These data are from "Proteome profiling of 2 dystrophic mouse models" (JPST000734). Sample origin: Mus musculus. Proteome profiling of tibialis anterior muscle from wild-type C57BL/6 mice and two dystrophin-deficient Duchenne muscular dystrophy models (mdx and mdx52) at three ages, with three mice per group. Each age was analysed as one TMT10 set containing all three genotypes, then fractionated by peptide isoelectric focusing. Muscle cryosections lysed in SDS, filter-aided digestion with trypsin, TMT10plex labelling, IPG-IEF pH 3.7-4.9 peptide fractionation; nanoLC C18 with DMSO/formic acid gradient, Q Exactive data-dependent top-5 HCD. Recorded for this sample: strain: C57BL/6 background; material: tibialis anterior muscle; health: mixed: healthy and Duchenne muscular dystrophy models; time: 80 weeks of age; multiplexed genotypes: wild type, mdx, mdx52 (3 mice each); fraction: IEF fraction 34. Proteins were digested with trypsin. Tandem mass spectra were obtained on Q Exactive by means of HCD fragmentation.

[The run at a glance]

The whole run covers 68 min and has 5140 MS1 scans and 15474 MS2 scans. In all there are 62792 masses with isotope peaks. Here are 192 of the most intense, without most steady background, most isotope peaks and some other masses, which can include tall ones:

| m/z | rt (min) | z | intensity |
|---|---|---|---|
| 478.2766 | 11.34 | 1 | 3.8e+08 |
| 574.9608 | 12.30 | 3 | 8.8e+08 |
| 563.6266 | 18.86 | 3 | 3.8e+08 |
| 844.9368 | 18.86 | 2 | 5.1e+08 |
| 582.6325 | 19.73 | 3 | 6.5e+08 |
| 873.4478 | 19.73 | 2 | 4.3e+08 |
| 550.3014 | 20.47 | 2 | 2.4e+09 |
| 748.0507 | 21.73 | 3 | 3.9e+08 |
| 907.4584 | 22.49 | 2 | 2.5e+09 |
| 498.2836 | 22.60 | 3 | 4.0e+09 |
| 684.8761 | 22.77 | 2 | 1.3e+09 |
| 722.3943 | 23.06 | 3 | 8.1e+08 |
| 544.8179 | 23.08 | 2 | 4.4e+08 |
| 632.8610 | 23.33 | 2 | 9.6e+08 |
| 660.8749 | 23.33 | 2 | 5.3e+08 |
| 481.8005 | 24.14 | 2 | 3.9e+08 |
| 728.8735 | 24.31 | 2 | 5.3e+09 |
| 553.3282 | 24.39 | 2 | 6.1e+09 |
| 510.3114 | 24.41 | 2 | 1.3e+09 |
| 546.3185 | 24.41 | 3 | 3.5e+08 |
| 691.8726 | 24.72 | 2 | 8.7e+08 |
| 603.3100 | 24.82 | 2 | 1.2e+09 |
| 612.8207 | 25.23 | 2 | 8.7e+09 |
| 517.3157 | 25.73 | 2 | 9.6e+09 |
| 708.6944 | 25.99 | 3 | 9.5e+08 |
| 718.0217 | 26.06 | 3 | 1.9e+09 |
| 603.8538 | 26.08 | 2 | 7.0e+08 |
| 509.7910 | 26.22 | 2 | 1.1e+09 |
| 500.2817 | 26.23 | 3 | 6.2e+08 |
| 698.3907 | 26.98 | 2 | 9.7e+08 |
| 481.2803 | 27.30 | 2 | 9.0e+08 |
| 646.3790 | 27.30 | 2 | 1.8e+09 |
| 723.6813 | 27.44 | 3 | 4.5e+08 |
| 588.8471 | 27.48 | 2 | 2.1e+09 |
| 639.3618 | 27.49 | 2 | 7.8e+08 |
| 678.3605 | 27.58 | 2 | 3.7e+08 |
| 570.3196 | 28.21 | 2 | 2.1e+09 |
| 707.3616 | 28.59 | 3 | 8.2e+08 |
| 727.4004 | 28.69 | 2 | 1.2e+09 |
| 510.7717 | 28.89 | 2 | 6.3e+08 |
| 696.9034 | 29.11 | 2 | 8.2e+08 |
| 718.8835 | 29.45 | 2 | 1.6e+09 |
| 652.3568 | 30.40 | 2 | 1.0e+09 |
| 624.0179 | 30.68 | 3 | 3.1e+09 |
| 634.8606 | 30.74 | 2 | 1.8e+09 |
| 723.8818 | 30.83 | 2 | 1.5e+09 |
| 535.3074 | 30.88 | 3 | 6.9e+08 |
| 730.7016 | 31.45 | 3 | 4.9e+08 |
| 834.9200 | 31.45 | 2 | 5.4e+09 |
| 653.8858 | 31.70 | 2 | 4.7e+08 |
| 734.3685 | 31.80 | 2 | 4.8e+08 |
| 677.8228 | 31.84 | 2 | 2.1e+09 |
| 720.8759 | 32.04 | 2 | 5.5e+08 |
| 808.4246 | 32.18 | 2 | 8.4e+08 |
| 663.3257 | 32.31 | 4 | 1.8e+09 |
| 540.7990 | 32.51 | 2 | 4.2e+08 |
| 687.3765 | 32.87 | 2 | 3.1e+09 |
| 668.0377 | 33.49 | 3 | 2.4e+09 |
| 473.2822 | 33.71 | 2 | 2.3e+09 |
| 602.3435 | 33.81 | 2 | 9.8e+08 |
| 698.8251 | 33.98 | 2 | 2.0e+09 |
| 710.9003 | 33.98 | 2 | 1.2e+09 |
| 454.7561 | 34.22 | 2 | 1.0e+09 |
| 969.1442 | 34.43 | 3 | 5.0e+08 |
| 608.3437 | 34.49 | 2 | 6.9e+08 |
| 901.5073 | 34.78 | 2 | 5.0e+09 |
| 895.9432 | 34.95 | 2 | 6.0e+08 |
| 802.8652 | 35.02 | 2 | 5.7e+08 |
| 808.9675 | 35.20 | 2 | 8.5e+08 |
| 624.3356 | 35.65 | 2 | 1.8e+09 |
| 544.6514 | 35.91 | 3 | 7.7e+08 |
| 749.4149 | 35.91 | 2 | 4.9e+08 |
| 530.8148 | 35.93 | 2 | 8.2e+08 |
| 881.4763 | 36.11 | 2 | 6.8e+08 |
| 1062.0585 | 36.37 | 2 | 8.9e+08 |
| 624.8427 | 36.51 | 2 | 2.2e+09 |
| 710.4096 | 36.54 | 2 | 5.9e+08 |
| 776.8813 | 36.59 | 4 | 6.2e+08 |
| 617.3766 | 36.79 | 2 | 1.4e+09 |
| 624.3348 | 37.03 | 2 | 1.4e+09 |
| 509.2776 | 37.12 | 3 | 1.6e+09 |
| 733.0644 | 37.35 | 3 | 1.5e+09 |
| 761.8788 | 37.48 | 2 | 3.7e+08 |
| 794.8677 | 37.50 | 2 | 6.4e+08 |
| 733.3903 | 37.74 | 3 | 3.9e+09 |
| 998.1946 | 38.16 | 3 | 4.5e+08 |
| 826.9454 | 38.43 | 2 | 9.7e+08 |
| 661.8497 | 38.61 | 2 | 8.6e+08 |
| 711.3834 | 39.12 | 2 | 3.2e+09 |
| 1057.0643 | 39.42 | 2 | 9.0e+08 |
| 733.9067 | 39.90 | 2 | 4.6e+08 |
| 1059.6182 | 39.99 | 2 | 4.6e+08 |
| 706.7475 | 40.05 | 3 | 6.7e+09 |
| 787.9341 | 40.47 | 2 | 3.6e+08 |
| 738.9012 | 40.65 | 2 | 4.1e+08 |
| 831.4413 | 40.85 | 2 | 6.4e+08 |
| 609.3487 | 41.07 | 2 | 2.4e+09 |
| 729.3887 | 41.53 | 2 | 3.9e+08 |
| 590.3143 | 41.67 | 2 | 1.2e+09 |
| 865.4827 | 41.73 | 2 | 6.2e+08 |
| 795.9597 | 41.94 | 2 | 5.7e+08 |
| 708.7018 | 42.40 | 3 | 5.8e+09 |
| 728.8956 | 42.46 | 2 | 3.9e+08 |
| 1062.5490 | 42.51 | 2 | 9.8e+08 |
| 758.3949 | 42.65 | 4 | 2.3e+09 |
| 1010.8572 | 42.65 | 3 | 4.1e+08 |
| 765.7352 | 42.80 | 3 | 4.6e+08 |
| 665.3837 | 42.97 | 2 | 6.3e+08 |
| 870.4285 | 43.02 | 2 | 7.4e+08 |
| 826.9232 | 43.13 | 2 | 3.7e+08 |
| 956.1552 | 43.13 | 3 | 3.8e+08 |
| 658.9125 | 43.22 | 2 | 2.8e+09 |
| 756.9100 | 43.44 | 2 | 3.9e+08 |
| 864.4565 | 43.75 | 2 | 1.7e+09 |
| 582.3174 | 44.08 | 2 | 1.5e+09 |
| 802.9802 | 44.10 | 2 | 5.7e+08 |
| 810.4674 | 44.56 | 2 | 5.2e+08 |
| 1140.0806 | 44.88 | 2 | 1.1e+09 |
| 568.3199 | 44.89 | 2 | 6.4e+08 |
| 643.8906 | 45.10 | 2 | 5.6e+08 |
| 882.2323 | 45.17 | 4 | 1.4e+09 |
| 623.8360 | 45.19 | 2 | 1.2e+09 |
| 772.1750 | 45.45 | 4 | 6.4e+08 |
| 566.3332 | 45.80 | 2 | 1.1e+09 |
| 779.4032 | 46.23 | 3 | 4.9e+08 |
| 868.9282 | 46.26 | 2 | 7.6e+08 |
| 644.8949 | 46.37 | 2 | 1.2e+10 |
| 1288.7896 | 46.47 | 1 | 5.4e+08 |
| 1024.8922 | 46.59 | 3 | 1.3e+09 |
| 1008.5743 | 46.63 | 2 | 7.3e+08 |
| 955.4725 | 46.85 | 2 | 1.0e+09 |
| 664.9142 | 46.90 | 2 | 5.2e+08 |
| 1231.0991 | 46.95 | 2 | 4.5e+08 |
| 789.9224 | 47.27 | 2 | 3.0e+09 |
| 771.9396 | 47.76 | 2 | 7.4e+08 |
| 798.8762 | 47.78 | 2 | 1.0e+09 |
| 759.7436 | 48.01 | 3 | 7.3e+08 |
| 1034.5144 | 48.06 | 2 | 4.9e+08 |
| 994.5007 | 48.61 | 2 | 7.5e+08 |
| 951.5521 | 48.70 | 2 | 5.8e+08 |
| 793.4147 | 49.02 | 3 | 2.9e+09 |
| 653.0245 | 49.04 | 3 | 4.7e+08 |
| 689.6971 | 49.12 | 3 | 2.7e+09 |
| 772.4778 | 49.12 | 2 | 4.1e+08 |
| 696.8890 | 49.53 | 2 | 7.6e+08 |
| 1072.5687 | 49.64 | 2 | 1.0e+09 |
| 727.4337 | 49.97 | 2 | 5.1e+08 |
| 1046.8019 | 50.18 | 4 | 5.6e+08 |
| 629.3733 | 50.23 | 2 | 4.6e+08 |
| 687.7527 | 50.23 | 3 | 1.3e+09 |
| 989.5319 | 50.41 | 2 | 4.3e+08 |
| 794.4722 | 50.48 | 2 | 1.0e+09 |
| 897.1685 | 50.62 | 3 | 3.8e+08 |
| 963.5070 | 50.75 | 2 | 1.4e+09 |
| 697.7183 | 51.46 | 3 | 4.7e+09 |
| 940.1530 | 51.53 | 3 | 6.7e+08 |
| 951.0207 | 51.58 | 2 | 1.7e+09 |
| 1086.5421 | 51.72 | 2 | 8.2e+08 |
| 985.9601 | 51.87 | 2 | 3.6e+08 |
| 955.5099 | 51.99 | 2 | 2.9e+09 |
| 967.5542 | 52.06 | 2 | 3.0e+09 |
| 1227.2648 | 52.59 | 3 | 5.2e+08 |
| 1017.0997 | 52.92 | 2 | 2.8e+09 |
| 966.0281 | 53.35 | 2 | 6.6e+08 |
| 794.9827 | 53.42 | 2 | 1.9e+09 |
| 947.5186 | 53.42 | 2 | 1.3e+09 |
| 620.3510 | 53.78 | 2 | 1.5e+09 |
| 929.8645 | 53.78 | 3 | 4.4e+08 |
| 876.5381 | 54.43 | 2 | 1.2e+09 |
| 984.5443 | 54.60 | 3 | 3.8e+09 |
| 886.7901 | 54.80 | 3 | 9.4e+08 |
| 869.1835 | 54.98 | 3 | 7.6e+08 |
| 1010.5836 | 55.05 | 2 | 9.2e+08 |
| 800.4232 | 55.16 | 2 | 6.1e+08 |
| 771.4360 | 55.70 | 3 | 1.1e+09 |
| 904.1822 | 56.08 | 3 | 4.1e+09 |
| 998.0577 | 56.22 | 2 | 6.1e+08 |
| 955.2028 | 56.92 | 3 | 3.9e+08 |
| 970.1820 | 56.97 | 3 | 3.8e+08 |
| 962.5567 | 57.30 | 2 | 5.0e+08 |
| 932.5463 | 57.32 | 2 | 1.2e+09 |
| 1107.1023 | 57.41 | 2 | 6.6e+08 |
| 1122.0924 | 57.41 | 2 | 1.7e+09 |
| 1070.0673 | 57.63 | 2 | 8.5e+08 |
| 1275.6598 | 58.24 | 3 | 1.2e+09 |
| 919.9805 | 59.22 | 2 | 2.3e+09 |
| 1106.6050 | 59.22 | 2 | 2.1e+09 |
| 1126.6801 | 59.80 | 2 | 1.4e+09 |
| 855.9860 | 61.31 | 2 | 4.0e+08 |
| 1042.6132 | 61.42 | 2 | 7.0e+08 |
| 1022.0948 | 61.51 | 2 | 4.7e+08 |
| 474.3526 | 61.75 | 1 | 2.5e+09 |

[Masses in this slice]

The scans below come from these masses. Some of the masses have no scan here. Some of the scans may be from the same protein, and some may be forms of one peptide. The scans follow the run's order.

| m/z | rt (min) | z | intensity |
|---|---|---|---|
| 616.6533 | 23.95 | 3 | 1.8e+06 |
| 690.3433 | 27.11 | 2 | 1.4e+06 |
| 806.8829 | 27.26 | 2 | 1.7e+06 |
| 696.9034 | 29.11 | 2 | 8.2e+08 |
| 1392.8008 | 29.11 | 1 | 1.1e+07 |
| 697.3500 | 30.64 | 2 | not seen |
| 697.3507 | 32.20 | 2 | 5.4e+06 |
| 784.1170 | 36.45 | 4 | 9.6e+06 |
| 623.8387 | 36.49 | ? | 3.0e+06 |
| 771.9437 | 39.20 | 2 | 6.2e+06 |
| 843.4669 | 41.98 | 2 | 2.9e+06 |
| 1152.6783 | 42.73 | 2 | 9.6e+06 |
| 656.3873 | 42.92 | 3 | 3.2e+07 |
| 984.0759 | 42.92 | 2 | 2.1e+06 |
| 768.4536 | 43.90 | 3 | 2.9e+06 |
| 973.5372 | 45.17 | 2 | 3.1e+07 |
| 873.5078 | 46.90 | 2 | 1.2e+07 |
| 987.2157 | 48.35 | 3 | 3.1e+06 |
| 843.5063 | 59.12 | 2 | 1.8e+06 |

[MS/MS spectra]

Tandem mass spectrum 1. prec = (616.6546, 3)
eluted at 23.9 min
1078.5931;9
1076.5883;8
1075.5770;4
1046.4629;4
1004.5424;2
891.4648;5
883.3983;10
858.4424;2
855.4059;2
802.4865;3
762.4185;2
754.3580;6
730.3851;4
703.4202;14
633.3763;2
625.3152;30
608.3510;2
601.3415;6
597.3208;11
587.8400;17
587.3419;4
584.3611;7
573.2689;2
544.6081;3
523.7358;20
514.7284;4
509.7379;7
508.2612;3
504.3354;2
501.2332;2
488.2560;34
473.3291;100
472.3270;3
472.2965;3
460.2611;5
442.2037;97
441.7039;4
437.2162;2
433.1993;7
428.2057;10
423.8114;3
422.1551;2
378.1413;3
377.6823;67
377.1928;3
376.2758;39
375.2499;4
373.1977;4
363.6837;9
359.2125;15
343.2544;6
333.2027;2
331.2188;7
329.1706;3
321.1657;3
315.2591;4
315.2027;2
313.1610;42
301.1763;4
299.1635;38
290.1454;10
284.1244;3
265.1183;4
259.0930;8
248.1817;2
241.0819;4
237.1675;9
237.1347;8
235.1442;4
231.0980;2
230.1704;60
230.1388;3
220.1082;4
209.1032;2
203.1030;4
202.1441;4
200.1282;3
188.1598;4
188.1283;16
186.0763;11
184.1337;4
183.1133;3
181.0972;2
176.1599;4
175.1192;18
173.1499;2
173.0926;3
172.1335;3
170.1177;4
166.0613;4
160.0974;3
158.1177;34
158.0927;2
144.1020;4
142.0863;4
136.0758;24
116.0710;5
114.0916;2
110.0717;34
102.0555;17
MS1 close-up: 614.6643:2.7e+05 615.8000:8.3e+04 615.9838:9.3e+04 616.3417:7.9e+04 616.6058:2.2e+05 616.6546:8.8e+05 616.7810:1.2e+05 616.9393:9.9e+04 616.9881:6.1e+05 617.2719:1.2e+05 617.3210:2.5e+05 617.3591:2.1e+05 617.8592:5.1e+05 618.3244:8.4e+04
ID: (+229.16)-EEHEEYVTEPK(+229.16)
Confidence: 99%
Next best: -
Protein: Titin (Ttn, A2ASS6)
Assigned peaks:
y1 376.2758
y2 473.3291
y2++ 237.1675
y4 703.4202
y5 802.4865
b1 359.2125
b2 488.2560
b3 625.3152
b3++ 313.1610
b4 754.3580
b4++ 377.6823
b5 883.3983
b5++ 442.2037
b6 1046.4629
b6++ 523.7358
b7++ 573.2689
y3-H2O 584.3611
y7-H2O 1076.5883
b5-H2O++ 433.1993
b6-H2O++ 514.7284
a1 331.2188
a2 460.2611
a3 597.3208
a5 855.4059
internal TE-CO 203.1030
internal TE 231.0980
internal EE-H2O 241.0819
internal EE 259.0930
internal EEY 422.1551
E immonium 102.0555
H immonium 110.0717
Y immonium 136.0758
whole tag 230.1704

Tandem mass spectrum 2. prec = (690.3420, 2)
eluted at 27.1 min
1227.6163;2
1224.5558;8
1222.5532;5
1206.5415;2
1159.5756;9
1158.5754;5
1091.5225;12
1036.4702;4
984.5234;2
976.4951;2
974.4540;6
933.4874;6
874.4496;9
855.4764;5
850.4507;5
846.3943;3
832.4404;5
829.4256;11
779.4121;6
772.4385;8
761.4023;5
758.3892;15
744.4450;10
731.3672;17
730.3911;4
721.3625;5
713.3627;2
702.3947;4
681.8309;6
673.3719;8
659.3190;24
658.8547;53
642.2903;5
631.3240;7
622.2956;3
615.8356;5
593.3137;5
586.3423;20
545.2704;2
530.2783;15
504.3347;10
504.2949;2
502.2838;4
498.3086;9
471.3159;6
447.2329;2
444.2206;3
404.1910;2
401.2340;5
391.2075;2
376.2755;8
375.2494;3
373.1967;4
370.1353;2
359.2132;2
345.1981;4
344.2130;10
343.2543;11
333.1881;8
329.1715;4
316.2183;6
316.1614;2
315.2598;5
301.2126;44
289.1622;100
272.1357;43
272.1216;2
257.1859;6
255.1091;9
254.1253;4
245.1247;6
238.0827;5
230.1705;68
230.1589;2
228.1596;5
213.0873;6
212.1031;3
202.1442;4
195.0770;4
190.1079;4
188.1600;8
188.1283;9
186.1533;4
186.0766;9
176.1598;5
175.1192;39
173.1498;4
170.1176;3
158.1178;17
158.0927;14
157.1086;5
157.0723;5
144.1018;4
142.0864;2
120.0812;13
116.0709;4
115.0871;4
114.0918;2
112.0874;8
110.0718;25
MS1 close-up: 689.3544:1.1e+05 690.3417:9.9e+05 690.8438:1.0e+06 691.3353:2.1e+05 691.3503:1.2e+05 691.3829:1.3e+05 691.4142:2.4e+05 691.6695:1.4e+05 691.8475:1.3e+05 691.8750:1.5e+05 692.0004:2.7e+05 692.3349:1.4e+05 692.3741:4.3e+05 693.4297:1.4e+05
ID: (+229.16)-NGEEVAFDNR
Confidence: 99%
Next best: -
Protein: Titin (Ttn, A2ASS6)
Assigned peaks:
y1 175.1192
y2 289.1622
y3 404.1910
y5 622.2956
y6 721.3625
y9 1036.4702
b1 344.2130
b2 401.2340
b3 530.2783
b4 659.3190
b5 758.3892
b6 829.4256
b7 976.4951
b8 1091.5225
y1-H2O 157.1086
y1-NH3 158.0927
y2-NH3 272.1357
b4-NH3 642.2903
a1 316.2183
a3 502.2838
a4 631.3240
a5 730.3911
prec-NH3++ 681.8309
R-NH3 immonium 112.0874
F immonium 120.0812
whole tag 230.1705

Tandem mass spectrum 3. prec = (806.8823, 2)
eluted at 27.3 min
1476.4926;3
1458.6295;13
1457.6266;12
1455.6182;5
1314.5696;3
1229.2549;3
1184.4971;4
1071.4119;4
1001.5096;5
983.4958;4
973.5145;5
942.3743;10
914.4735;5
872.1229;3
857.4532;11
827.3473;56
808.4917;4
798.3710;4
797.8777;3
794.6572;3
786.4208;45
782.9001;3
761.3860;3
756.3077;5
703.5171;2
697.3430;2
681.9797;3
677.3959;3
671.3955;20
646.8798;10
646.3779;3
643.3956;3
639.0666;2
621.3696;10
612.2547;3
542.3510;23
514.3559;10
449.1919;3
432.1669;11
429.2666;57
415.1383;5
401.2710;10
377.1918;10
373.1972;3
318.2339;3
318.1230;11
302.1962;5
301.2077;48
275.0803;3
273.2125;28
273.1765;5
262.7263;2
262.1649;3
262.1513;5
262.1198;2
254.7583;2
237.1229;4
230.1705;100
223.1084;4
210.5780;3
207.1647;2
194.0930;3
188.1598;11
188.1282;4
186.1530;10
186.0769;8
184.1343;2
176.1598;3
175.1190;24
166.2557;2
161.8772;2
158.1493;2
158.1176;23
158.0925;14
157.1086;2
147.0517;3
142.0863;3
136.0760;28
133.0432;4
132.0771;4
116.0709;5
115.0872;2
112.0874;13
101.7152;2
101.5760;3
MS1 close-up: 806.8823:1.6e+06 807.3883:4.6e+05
ID: (+229.16)-AQLEDAGSYNC(+57.02)R
Confidence: 99%
Next best: -
Protein: Titin (Ttn, A2ASS6)
Assigned peaks:
y1 175.1190
y3 449.1919
y4 612.2547
y6 756.3077
y7 827.3473
y8 942.3743
y9 1071.4119
y10 1184.4971
b1 301.2077
b2 429.2666
b3 542.3510
b4 671.3955
b5 786.4208
b6 857.4532
b7 914.4735
b8 1001.5096
y1-H2O 157.1086
y1-NH3 158.0925
y2-NH3 318.1230
y3-NH3 432.1669
b8-H2O 983.4958
a1 273.2125
a2 401.2710
a3 514.3559
a4 643.3956
a8 973.5145
prec-H2O++ 797.8777
prec-NH3++ 798.3710
internal NC(+57.02) 275.0803
R-NH3 immonium 112.0874
C(cam) immonium 133.0432
Y immonium 136.0760
whole tag 230.1705

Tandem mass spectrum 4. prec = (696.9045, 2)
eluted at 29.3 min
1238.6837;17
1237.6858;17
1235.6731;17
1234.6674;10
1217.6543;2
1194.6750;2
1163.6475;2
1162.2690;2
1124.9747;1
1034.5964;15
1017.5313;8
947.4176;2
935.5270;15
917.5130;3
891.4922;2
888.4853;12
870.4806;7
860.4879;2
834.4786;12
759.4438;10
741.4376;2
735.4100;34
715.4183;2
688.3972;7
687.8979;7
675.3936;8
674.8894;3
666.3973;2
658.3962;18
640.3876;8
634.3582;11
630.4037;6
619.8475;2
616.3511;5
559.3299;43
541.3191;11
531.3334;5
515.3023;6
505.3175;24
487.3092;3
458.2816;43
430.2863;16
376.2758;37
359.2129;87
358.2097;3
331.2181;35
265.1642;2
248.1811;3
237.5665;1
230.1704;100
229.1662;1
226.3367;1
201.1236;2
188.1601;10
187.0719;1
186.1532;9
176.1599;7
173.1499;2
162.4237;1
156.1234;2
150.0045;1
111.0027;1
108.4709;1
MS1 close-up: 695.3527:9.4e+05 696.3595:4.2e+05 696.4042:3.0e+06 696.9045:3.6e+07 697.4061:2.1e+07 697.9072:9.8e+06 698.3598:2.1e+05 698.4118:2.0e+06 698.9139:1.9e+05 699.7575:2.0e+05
ID: (+229.16)-EVTVTEEK(+229.16)
Confidence: 99%
Next best: -
Protein: Titin (Ttn, A2ASS6)
Assigned peaks:
y1 376.2758
y2 505.3175
y3 634.3582
y4 735.4100
y5 834.4786
y6 935.5270
y7 1034.5964
b1 359.2129
b2 458.2816
b3 559.3299
b4 658.3962
b5 759.4438
b6 888.4853
b7 1017.5313
y2-H2O 487.3092
y3-H2O 616.3511
y6-H2O 917.5130
b3-H2O 541.3191
b4-H2O 640.3876
b5-H2O 741.4376
b6-H2O 870.4806
a1 331.2181
a2 430.2863
a3 531.3334
a4 630.4037
a6 860.4879
prec-H2O++ 687.8979
prec-NH3++ 688.3972
internal VT 201.1236
whole tag 230.1704

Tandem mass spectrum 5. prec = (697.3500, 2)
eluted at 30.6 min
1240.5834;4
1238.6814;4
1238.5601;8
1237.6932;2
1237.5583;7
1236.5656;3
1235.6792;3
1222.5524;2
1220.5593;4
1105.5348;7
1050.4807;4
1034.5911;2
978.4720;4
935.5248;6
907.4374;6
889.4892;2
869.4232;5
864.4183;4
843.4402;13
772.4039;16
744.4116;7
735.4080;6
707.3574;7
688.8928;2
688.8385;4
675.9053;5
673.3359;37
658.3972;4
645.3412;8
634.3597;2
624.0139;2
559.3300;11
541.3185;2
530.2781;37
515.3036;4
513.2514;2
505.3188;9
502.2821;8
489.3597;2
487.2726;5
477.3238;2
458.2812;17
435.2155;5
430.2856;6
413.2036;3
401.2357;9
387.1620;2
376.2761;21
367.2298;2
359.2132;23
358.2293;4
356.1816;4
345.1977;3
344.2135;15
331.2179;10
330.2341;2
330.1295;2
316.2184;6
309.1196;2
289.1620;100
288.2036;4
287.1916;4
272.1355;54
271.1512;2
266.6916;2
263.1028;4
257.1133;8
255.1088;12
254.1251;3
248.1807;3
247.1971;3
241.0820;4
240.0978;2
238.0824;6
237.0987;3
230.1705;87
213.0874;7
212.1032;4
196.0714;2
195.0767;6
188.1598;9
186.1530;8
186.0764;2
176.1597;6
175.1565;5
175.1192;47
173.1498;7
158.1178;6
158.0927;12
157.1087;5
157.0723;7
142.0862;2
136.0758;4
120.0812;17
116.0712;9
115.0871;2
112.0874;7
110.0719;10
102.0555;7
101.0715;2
Against scan 2, this peptide measures about 14.02 Da heavier. Shared peaks include scan 2's b1, b2, b3, y1 and y2. Shifted by that mass: that scan's b4 to 673.3359, b5 to 772.4039, b6 to 843.4402, b8 to 1105.5348, y9 to 1050.4807.
ID: (+229.16)-NGEE(+14.02)VAFDNR
Confidence: 90%
Next best: -
Protein: Titin (Ttn, A2ASS6)
Assigned peaks:
y1 175.1192
y2 289.1620
y7 864.4183
y9 1050.4807
b1 344.2135
b2 401.2357
b3 530.2781
b4 673.3359
b5 772.4039
b6 843.4402
b8 1105.5348
y1-H2O 157.1087
y1-NH3 158.0927
y2-H2O 271.1512
y2-NH3 272.1355
y3-NH3 387.1620
b3-NH3 513.2514
a1 316.2184
a3 502.2821
a4 645.3412
a5 744.4116
prec-NH3++ 688.8385
internal FD 263.1028
internal GEE(+14.02) 330.1295
E immonium 102.0555
R-NH3 immonium 112.0874
F immonium 120.0812
whole tag 230.1705

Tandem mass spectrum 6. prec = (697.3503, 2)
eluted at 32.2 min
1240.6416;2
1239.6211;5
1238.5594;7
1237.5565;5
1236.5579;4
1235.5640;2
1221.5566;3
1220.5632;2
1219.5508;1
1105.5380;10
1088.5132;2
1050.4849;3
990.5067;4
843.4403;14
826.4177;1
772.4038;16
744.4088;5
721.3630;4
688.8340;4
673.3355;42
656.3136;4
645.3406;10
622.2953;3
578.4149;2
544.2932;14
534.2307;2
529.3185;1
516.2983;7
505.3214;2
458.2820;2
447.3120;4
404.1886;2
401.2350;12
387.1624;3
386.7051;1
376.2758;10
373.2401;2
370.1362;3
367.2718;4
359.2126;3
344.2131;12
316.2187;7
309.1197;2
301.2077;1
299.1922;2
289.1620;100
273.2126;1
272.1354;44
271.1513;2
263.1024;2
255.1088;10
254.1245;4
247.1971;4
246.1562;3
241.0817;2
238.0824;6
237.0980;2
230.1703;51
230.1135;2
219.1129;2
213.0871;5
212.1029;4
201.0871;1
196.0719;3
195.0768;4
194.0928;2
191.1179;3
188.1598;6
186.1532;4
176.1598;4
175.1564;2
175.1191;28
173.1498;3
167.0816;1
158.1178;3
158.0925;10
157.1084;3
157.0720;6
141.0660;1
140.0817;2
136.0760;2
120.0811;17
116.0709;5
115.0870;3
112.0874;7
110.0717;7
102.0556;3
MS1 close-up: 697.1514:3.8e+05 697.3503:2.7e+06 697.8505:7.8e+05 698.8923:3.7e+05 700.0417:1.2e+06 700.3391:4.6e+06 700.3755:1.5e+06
Same precursor as scan 5, but 2 min later. A modification may sit on another residue here, which would move the fragments between the two sites. Shared peaks include scan 5's b2, b4, b5, b6, b8, y1, y2 and y9.
ID: (+229.16)-NGE(+14.02)EVAFDNR
Confidence: 90%
Next best: -
Protein: Titin (Ttn, A2ASS6)
Assigned peaks:
y1 175.1191
y2 289.1620
y3 404.1886
y5 622.2953
y6 721.3630
y9 1050.4849
b1 344.2131
b2 401.2350
b3 544.2932
b4 673.3355
b5 772.4038
b6 843.4403
b7 990.5067
b8 1105.5380
y1-H2O 157.1084
y1-NH3 158.0925
y2-H2O 271.1513
y2-NH3 272.1354
y3-NH3 387.1624
y4-NH3 534.2307
b4-NH3 656.3136
b6-NH3 826.4177
b8-NH3 1088.5132
a1 316.2187
a2 373.2401
a3 516.2983
a4 645.3406
a5 744.4088
prec-NH3++ 688.8340
internal AF-CO 191.1179
internal GE(+14.02) 201.0871
internal AF 219.1129
internal FD 263.1024
E immonium 102.0556
R-NH3 immonium 112.0874
F immonium 120.0811
whole tag 230.1703

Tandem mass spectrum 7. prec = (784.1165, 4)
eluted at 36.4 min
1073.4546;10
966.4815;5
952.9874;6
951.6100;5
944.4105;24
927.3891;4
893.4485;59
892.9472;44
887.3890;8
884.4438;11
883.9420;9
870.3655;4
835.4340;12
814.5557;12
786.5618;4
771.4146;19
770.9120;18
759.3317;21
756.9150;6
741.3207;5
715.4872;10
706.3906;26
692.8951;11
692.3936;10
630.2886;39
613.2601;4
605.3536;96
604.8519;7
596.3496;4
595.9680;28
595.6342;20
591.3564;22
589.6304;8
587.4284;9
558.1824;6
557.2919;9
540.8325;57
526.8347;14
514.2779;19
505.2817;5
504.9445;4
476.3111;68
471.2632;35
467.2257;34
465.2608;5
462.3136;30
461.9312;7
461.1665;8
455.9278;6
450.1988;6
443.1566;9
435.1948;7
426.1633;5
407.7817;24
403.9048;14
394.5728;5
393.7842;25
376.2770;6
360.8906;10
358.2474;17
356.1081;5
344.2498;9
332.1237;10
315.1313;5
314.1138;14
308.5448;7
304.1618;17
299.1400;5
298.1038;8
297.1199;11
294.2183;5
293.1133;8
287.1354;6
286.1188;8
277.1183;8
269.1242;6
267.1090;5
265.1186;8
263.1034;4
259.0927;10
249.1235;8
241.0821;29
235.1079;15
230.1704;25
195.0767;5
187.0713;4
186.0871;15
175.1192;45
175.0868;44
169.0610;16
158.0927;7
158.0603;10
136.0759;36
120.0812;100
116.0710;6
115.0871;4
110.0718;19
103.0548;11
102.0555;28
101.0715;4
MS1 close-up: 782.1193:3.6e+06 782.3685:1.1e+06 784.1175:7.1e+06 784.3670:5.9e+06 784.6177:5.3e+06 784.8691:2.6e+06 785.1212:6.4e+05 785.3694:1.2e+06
ID: (+229.16)-K(+229.16)QVHEEW(+15.99)EEDFEEGQEYYER
Confidence: 90%
Next best: -
Protein: Titin (Ttn, A2ASS6)
Assigned peaks:
y1 175.1192
y2 304.1618
y3 467.2257
y4 630.2886
y5 759.3317
y6 887.3890
y7 944.4105
y8 1073.4546
b1 587.4284
b1++ 294.2183
b2 715.4872
b2++ 358.2474
b3 814.5557
b3++ 407.7817
b4 951.6100
b4++ 476.3111
b5++ 540.8325
b5+++ 360.8906
b6++ 605.3536
b6+++ 403.9048
b7++ 706.3906
b7+++ 471.2632
b8++ 770.9120
b8+++ 514.2779
b9++ 835.4340
b9+++ 557.2919
b10++ 892.9472
b10+++ 595.6342
b11++ 966.4815
y1-NH3 158.0927
y2-NH3 287.1354
y3-NH3 450.1988
y4-NH3 613.2601
y5-H2O 741.3207
y6-NH3 870.3655
y6-H2O++ 435.1948
y7-NH3 927.3891
b6-H2O++ 596.3496
b10-H2O++ 883.9420
a3 786.5618
internal EG-H2O 169.0610
internal GQ 186.0871
internal EG 187.0713
internal DF-CO 235.1079
internal EE-H2O 241.0821
internal FE-CO 249.1235
internal EE 259.0927
internal DF 263.1034
internal EY-CO 265.1186
internal HE 267.1090
internal FE 277.1183
internal EY 293.1133
internal EGQ-H2O 297.1199
internal EW(+15.99)-H2O 314.1138
internal EGQ 315.1313
internal EW(+15.99) 332.1237
internal EEW(+15.99)-H2O 443.1566
internal EEW(+15.99) 461.1665
Q immonium 101.0715
E immonium 102.0555
H immonium 110.0718
F immonium 120.0812
Y immonium 136.0759
whole tag 230.1704
b10+++ 13C 595.9680
b8++ 13C 771.4146
b10-H2O++ 13C 884.4438
b10++ 13C 893.4485

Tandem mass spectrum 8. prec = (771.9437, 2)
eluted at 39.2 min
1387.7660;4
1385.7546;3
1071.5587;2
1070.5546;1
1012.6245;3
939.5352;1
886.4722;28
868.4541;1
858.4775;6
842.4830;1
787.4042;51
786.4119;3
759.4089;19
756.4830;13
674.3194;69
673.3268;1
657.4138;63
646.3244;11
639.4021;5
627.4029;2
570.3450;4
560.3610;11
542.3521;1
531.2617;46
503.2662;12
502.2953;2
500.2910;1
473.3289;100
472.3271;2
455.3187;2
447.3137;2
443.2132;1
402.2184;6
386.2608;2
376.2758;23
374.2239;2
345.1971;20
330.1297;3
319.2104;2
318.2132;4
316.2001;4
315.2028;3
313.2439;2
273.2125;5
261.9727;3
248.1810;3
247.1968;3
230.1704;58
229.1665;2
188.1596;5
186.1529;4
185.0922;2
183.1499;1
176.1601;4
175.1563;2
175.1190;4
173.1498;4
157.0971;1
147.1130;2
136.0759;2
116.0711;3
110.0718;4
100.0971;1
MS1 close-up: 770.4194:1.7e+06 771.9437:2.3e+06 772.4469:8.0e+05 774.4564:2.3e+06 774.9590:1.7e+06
ID: (+229.16)-DGEE(+14.02)IVPSPK(+229.16)
Confidence: 90%
Next best: -
Protein: Titin (Ttn, A2ASS6)
Assigned peaks:
y1 376.2758
y2 473.3289
y3 560.3610
y4 657.4138
y5 756.4830
y7 1012.6245
b1 345.1971
b2 402.2184
b3 531.2617
b4 674.3194
b5 787.4042
b6 886.4722
b8 1070.5546
y2-H2O 455.3187
y3-H2O 542.3521
y4-H2O 639.4021
b6-H2O 868.4541
a2 374.2239
a3 503.2662
a4 646.3244
a5 759.4089
a6 858.4775
internal PS-CO 157.0971
internal PS 185.0922
internal GEE(+14.02) 330.1297
internal GEE(+14.02)I 443.2132
whole tag 230.1704

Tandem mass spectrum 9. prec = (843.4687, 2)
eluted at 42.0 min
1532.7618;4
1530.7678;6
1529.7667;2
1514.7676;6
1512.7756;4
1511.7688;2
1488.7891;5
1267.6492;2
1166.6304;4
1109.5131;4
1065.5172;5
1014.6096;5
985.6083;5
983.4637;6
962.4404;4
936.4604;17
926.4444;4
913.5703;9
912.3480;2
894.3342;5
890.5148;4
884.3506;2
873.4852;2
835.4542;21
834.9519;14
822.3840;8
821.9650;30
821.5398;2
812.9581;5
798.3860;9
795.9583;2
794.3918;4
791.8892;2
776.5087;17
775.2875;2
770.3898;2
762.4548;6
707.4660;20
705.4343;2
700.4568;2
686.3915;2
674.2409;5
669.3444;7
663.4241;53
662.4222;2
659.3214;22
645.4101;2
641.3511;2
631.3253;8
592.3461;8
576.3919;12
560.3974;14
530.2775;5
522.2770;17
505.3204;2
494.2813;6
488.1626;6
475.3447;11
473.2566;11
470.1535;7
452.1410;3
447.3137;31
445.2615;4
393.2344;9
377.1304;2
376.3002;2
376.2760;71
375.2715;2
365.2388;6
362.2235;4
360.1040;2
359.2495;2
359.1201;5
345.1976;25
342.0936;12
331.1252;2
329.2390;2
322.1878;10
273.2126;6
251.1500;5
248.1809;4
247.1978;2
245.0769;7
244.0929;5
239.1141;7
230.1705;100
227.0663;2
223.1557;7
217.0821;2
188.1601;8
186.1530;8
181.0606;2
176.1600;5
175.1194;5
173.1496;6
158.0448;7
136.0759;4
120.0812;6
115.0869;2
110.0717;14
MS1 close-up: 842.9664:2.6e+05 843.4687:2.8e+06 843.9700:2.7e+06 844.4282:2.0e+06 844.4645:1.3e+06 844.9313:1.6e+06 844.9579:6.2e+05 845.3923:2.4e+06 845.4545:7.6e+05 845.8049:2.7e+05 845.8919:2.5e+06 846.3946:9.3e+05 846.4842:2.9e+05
ID: (+229.16)-DQGEYRFIAK(+229.16) at M+1
Confidence: 90%
Next best: -
Protein: Titin (Ttn, A2ASS6)
Assigned peaks:
y1 376.2760
y2 447.3137
y3 560.3974
y4 707.4660
b1 345.1976
b2 473.2566
b3 530.2775
b4 659.3214
b5 822.3840
y1-NH3 359.2495
a2 445.2615
a4 631.3253
a5 794.3918
F immonium 120.0812
Y immonium 136.0759
whole tag 230.1705

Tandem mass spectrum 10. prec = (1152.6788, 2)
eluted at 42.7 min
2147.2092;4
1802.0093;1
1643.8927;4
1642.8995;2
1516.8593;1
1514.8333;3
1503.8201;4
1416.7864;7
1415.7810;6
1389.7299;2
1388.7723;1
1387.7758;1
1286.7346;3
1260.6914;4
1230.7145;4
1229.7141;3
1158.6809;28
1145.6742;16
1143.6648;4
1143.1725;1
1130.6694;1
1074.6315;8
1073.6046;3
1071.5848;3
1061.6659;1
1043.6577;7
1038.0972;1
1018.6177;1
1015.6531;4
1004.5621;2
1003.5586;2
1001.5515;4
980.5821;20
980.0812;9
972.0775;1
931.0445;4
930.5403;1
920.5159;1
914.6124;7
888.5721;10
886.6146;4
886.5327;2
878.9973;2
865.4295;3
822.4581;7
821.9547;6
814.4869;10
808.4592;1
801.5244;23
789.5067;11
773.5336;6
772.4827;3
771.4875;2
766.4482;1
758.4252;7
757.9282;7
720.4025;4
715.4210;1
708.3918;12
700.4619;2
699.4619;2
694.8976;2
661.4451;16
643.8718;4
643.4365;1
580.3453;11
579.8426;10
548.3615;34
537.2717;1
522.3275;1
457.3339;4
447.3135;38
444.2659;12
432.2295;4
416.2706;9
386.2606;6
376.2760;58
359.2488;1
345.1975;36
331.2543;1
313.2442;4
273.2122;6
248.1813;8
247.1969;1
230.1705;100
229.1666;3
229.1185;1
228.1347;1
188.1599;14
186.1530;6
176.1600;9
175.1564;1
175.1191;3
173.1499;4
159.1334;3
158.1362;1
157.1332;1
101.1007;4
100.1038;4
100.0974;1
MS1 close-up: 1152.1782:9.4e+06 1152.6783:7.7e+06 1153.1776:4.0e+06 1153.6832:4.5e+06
ID: (+229.16)-DVK(+229.16)LEDAGEVQLTAK(+229.16) at M+1
Confidence: 99%
Next best: -
Protein: Titin (Ttn, A2ASS6)
Assigned peaks:
y1 376.2760
y2 447.3135
y3 548.3615
y4 661.4451
y5 789.5067
y6 888.5721
y8 1074.6315
y9 1145.6742
y10 1260.6914
y13++ 930.5403
y14++ 980.0812
b1 345.1975
b2 444.2659
b3 801.5244
b4 914.6124
b5 1043.6577
b6 1158.6809
b7 1229.7141
b8 1286.7346
b8++ 643.8718
b9 1415.7810
b9++ 708.3918
b10++ 757.9282
b11 1642.8995
b11++ 821.9547
y1-NH3 359.2488
y4-H2O 643.4365
y5-H2O 771.4875
y5-NH3 772.4827
b13-NH3++ 920.5159
a2 416.2706
a3 773.5336
a4 886.6146
a5 1015.6531
a9 1387.7758
prec-H2O++ 1143.1725
prec-NH3++ 1143.6648
internal VQ 228.1347
internal EV 229.1185
internal VK(+229.16) 457.3339
internal VK(+229.16)LE 699.4619
internal K(+229.16)LED 715.4210
whole tag 230.1705
internal VK(+229.16)LE 13C 700.4619
b10++ 13C 758.4252
b11++ 13C 822.4581
y13++ 13C 931.0445
y14++ 13C 980.5821
b7 13C 1230.7145
a9 13C 1388.7723
b9 13C 1416.7864
b11 13C 1643.8927

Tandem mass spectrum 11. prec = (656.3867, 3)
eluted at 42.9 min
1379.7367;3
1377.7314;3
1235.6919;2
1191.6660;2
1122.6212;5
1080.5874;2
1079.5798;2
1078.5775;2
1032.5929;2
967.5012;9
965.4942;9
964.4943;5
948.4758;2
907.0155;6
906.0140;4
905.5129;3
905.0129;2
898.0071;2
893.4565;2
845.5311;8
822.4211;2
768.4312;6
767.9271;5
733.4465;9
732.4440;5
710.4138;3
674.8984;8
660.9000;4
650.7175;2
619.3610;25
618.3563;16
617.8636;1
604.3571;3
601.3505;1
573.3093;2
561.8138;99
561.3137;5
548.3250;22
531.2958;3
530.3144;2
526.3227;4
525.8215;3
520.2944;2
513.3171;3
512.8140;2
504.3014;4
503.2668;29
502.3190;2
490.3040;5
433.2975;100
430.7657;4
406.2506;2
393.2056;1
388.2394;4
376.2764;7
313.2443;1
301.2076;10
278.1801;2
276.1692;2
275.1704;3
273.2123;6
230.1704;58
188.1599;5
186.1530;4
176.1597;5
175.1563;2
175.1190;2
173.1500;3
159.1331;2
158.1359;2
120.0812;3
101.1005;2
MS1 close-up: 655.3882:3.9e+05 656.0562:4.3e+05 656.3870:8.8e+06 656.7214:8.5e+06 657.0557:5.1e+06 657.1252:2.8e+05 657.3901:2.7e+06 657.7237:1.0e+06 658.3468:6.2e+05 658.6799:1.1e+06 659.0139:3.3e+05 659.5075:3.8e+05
ID: (+229.16)-ASDK(+229.16)FDIIADGK(+229.16)
Confidence: 99%
Next best: -
Protein: Titin (Ttn, A2ASS6)
Assigned peaks:
y1 376.2764
y2 433.2975
y3 548.3250
y4 619.3610
y5 732.4440
y6 845.5311
b1 301.2076
b2 388.2394
b3 503.2668
b4++ 430.7657
b5++ 504.3014
b6 1122.6212
b6++ 561.8138
b7++ 618.3563
b8++ 674.8984
b9++ 710.4138
b10++ 767.9271
y3-H2O 530.3144
y3-NH3 531.2958
y4-H2O 601.3505
a1 273.2123
internal K(+229.16)FDI 733.4465
F immonium 120.0812
whole tag 230.1704
b10++ 13C 768.4312

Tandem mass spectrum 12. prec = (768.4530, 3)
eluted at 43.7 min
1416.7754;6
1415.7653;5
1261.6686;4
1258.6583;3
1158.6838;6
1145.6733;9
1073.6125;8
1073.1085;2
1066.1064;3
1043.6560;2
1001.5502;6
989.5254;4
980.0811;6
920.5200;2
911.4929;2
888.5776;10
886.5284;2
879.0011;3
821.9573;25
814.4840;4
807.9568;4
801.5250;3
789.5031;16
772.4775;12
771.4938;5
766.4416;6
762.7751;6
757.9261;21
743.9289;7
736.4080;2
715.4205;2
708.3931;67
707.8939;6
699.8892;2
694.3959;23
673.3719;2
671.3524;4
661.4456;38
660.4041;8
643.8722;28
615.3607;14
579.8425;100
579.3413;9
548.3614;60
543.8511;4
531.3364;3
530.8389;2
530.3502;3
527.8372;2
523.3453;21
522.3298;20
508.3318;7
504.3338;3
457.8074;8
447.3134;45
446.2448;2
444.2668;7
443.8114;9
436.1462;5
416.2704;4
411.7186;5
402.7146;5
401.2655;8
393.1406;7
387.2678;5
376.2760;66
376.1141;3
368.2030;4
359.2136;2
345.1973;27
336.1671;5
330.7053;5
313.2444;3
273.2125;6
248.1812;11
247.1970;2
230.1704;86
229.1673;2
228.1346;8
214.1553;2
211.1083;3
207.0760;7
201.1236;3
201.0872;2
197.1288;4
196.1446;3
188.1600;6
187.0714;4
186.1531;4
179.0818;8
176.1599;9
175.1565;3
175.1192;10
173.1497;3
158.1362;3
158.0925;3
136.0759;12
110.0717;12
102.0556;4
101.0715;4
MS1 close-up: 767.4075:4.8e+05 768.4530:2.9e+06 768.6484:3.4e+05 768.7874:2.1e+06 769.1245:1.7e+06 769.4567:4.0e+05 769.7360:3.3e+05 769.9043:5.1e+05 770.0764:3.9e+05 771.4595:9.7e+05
ID: (+229.16)-DVK(+229.16)LEDAGEVQLTAK(+229.16)
Confidence: 99%
Next best: -
Protein: Titin (Ttn, A2ASS6)
Assigned peaks:
y1 376.2760
y2 447.3134
y3 548.3614
y4 661.4456
y5 789.5031
y6 888.5776
y9 1145.6733
y14++ 980.0811
b1 345.1973
b2 444.2668
b3 801.5250
b3++ 401.2655
b4++ 457.8074
b5 1043.6560
b5++ 522.3298
b6 1158.6838
b6++ 579.8425
b7++ 615.3607
b8++ 643.8722
b9++ 708.3931
b10++ 757.9261
b11++ 821.9573
y3-H2O 530.3502
y3-NH3 531.3364
y5-H2O 771.4938
y5-NH3 772.4775
a2 416.2704
prec-NH3+++ 762.7751
internal DA 187.0714
internal VQ 228.1346
internal K(+229.16)LED 715.4205
Q immonium 101.0715
E immonium 102.0556
whole tag 230.1704

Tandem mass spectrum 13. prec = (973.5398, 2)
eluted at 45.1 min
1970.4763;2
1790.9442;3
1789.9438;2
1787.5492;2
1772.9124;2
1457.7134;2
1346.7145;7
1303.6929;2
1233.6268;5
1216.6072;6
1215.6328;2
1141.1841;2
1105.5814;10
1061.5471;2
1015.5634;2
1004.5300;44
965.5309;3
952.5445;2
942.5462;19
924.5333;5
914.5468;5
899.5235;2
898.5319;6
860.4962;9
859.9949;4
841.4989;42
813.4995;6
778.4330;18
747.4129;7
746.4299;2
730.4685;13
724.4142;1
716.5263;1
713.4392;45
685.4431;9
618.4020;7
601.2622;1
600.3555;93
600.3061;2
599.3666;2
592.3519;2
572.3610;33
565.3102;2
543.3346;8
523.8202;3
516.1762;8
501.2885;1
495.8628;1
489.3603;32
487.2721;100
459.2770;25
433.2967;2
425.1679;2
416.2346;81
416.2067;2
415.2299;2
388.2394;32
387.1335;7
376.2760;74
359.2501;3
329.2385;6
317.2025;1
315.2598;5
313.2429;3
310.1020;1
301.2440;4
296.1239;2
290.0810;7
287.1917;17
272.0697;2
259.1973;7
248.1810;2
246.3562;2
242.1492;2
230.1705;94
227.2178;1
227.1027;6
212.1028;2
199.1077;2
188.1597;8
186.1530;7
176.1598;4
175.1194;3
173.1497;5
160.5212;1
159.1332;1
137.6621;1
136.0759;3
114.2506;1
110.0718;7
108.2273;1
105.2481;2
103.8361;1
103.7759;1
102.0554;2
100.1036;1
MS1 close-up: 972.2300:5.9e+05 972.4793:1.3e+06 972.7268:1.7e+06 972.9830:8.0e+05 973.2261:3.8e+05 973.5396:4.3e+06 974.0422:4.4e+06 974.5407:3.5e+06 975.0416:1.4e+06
ID: (+229.16)-GEALLQTPEC(+57.02)EIK(+229.16)
Confidence: 99%
Next best: -
Protein: Titin (Ttn, A2ASS6)
Assigned peaks:
y1 376.2760
y2 489.3603
y3 618.4020
y4 778.4330
y6 1004.5300
y7 1105.5814
y8 1233.6268
y9 1346.7145
b1 287.1917
b2 416.2346
b3 487.2721
b4 600.3555
b5 713.4392
b6 841.4989
b7 942.5462
b11 1457.7134
y1-NH3 359.2501
y8-H2O 1215.6328
y8-NH3 1216.6072
b7-H2O 924.5333
a1 259.1973
a2 388.2394
a3 459.2770
a4 572.3610
a5 685.4431
a6 813.4995
a7 914.5468
internal TP 199.1077
internal PE 227.1027
internal LQ 242.1492
internal EC(+57.02)-H2O 272.0697
internal EC(+57.02) 290.0810
internal PEC(+57.02) 387.1335
internal PEC(+57.02)E 516.1762
E immonium 102.0554
whole tag 230.1705

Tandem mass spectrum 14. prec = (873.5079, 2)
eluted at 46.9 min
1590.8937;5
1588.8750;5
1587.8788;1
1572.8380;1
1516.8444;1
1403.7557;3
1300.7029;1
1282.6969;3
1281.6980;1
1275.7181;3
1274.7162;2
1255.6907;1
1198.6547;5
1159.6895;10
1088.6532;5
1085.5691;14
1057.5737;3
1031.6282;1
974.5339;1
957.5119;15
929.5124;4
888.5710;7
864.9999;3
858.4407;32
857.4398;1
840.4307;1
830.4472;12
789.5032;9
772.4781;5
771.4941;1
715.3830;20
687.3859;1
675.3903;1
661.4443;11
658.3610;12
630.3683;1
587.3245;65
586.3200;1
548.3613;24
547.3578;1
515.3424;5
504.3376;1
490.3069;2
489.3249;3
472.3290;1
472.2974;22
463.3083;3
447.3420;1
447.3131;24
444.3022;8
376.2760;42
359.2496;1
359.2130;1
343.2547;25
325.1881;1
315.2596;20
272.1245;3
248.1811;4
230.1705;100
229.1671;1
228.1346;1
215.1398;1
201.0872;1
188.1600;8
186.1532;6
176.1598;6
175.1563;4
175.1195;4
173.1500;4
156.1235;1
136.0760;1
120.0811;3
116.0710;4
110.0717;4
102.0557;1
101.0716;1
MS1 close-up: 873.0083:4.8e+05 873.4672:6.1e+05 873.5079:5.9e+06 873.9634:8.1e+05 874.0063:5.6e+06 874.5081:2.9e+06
Against scan 12, this peptide measures about 557.34 Da lighter. Recurring here: that scan's y1, y2, y3, y4, y5 and y6.
ID: (+229.16)-LEDAGE(+14.02)VQLTAK(+229.16)
Confidence: 90%
Next best: -
Protein: Titin (Ttn, A2ASS6)
Assigned peaks:
y1 376.2760
y2 447.3131
y3 548.3613
y4 661.4443
y5 789.5032
y6 888.5710
y7 1031.6282
y8 1088.6532
y9 1159.6895
y10 1274.7162
y11 1403.7557
b1 343.2547
b2 472.2974
b3 587.3245
b4 658.3610
b5 715.3830
b6 858.4407
b7 957.5119
b8 1085.5691
b9 1198.6547
y1-NH3 359.2496
y5-H2O 771.4941
y5-NH3 772.4781
b6-H2O 840.4307
b10-H2O 1281.6980
a1 315.2596
a2 444.3022
a4 630.3683
a5 687.3859
a6 830.4472
a7 929.5124
a8 1057.5737
prec-NH3++ 864.9999
internal GE(+14.02) 201.0872
internal LT 215.1398
internal VQ 228.1346
internal AGE(+14.02) 272.1245
Q immonium 101.0716
E immonium 102.0557
whole tag 230.1705
y10 13C 1275.7181

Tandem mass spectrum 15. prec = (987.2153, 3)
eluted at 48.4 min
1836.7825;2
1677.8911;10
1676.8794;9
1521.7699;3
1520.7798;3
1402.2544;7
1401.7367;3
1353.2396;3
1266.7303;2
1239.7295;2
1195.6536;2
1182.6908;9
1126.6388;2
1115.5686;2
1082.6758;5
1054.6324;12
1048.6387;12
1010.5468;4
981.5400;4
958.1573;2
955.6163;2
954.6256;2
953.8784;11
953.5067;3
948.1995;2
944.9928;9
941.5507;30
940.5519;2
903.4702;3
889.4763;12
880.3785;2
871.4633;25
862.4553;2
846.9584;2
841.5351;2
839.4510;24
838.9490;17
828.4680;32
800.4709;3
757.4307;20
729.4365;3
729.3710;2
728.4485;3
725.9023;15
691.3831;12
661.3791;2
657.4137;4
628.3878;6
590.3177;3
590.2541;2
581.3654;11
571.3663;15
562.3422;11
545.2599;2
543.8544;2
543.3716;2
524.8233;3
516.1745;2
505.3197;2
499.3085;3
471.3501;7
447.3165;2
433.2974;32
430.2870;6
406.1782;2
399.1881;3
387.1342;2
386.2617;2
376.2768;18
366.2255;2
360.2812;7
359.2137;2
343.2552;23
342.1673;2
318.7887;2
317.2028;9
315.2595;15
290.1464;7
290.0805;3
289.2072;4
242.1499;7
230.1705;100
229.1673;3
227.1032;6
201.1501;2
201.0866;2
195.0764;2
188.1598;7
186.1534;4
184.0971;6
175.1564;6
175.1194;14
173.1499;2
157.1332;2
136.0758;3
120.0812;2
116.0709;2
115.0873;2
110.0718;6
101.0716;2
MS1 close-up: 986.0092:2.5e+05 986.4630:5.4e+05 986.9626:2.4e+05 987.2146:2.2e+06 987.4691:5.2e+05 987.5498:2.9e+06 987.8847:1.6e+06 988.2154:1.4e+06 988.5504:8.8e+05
ID: (+229.16)-LK(+100.02)GEALLQTPEC(+57.02)EIK(+229.16)EEGK(+229.16)
Confidence: 90%
Next best: -
Protein: Titin (Ttn, A2ASS6)
Assigned peaks:
y1 376.2768
y2 433.2974
y3 562.3422
y4 691.3831
y5 1048.6387
y5++ 524.8233
y6++ 581.3654
y8++ 725.9023
y10 1676.8794
y10++ 838.9490
y11++ 889.4763
y12++ 953.5067
b1 343.2552
b2 571.3663
b3 628.3878
b4 757.4307
b5 828.4680
b6 941.5507
b7 1054.6324
b8 1182.6908
y12-NH3++ 944.9928
a1 315.2595
a2 543.3716
a4 729.4365
a5 800.4709
prec-NH3+++ 981.5400
internal EA 201.0866
internal PE 227.1032
internal LQ 242.1499
internal EC(+57.02) 290.0805
internal PEC(+57.02) 387.1342
internal IK(+229.16) 471.3501
internal PEC(+57.02)E 516.1745
Q immonium 101.0716
whole tag 230.1705
y10++ 13C 839.4510
y10 13C 1677.8911

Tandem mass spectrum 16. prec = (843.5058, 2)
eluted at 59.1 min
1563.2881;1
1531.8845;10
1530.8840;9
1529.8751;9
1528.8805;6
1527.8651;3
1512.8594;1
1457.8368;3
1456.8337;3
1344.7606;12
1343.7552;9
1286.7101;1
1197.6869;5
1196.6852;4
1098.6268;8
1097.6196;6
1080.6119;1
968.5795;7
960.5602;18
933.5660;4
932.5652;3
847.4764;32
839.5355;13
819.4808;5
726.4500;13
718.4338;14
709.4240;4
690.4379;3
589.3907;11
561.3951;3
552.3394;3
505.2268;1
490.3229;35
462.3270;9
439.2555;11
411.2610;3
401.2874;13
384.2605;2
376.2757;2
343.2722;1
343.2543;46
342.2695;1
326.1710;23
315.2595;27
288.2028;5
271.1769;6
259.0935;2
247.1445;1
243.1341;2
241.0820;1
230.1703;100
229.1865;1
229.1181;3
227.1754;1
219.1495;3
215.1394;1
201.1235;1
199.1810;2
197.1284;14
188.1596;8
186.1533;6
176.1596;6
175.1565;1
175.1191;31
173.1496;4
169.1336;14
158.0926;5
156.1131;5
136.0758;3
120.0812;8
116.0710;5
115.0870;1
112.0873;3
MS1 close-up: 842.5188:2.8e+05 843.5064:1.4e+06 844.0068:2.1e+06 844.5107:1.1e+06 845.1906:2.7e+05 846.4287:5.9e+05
ID: (+229.16)-LFVEEIPVEIIR
Confidence: 99%
Next best: -
Protein: Titin (Ttn, A2ASS6)
Assigned peaks:
y1 175.1191
y2 288.2028
y3 401.2874
y6 726.4500
y7 839.5355
y8 968.5795
y9 1097.6196
y10 1196.6852
y11 1343.7552
b1 343.2543
b2 490.3229
b3 589.3907
b4 718.4338
b5 847.4764
b6 960.5602
y1-NH3 158.0926
y2-NH3 271.1769
y3-NH3 384.2605
y6-NH3 709.4240
a1 315.2595
a2 462.3270
a3 561.3951
a4 690.4379
a5 819.4808
a6 932.5652
internal PV-CO 169.1336
internal PV 197.1284
internal II-CO 199.1810
internal VE-CO 201.1235
internal EI-CO 215.1394
internal FV-CO 219.1495
internal II 227.1754
internal VE 229.1181
internal EE-H2O 241.0820
internal EI 243.1341
internal FV 247.1445
internal EE 259.0935
internal PVE 326.1710
internal EIPV 439.2555
internal FVEE 505.2268
internal PVEII 552.3394
R-NH3 immonium 112.0873
F immonium 120.0812
whole tag 230.1703
y9 13C 1098.6268
y10 13C 1197.6869
y11 13C 1344.7606

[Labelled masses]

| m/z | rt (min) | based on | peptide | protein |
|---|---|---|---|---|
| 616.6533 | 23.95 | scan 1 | (+229.16)-EEHEEYVTEPK(+229.16) | Ttn |
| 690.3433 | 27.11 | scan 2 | (+229.16)-NGEEVAFDNR | Ttn |
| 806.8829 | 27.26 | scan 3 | (+229.16)-AQLEDAGSYNC(+57.02)R | Ttn |
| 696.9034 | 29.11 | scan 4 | (+229.16)-EVTVTEEK(+229.16) | Ttn |
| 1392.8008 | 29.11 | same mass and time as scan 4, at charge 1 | (+229.16)-EVTVTEEK(+229.16) | Ttn |
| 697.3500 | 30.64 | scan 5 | (+229.16)-NGEE(+14.02)VAFDNR | Ttn |
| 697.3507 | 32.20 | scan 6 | (+229.16)-NGE(+14.02)EVAFDNR | Ttn |
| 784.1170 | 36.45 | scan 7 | (+229.16)-K(+229.16)QVHEEW(+15.99)EEDFEEGQEYYER | Ttn |
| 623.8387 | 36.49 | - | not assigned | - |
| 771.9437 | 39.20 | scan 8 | (+229.16)-DGEE(+14.02)IVPSPK(+229.16) | Ttn |
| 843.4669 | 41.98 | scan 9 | (+229.16)-DQGEYRFIAK(+229.16) at M+1 | Ttn |
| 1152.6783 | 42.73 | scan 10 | (+229.16)-DVK(+229.16)LEDAGEVQLTAK(+229.16) at M+1 | Ttn |
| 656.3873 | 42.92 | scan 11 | (+229.16)-ASDK(+229.16)FDIIADGK(+229.16) | Ttn |
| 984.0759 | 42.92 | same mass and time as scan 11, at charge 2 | (+229.16)-ASDK(+229.16)FDIIADGK(+229.16) | Ttn |
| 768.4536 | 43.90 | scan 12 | (+229.16)-DVK(+229.16)LEDAGEVQLTAK(+229.16) | Ttn |
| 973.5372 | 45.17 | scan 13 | (+229.16)-GEALLQTPEC(+57.02)EIK(+229.16) | Ttn |
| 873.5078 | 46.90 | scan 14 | (+229.16)-LEDAGE(+14.02)VQLTAK(+229.16) | Ttn |
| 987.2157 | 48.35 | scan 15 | (+229.16)-LK(+100.02)GEALLQTPEC(+57.02)EIK(+229.16)EEGK(+229.16) | Ttn |
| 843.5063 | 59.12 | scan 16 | (+229.16)-LFVEEIPVEIIR | Ttn |

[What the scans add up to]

- Scans 1, 2, 3, 4, 5, 6, 7, 8, 9, 10, 11, 12, 13, 14, 15 and 16: 13 peptides of Titin (Ttn, A2ASS6). These scans cover residues 9997-10016, 10592-10599, 10654-10664, 13315-13326, 13486-13495, 13930-13948, 14045-14059, 14313-14324, 14558-14567, 14694-14705 and 14766-14775 of its 35213 residues.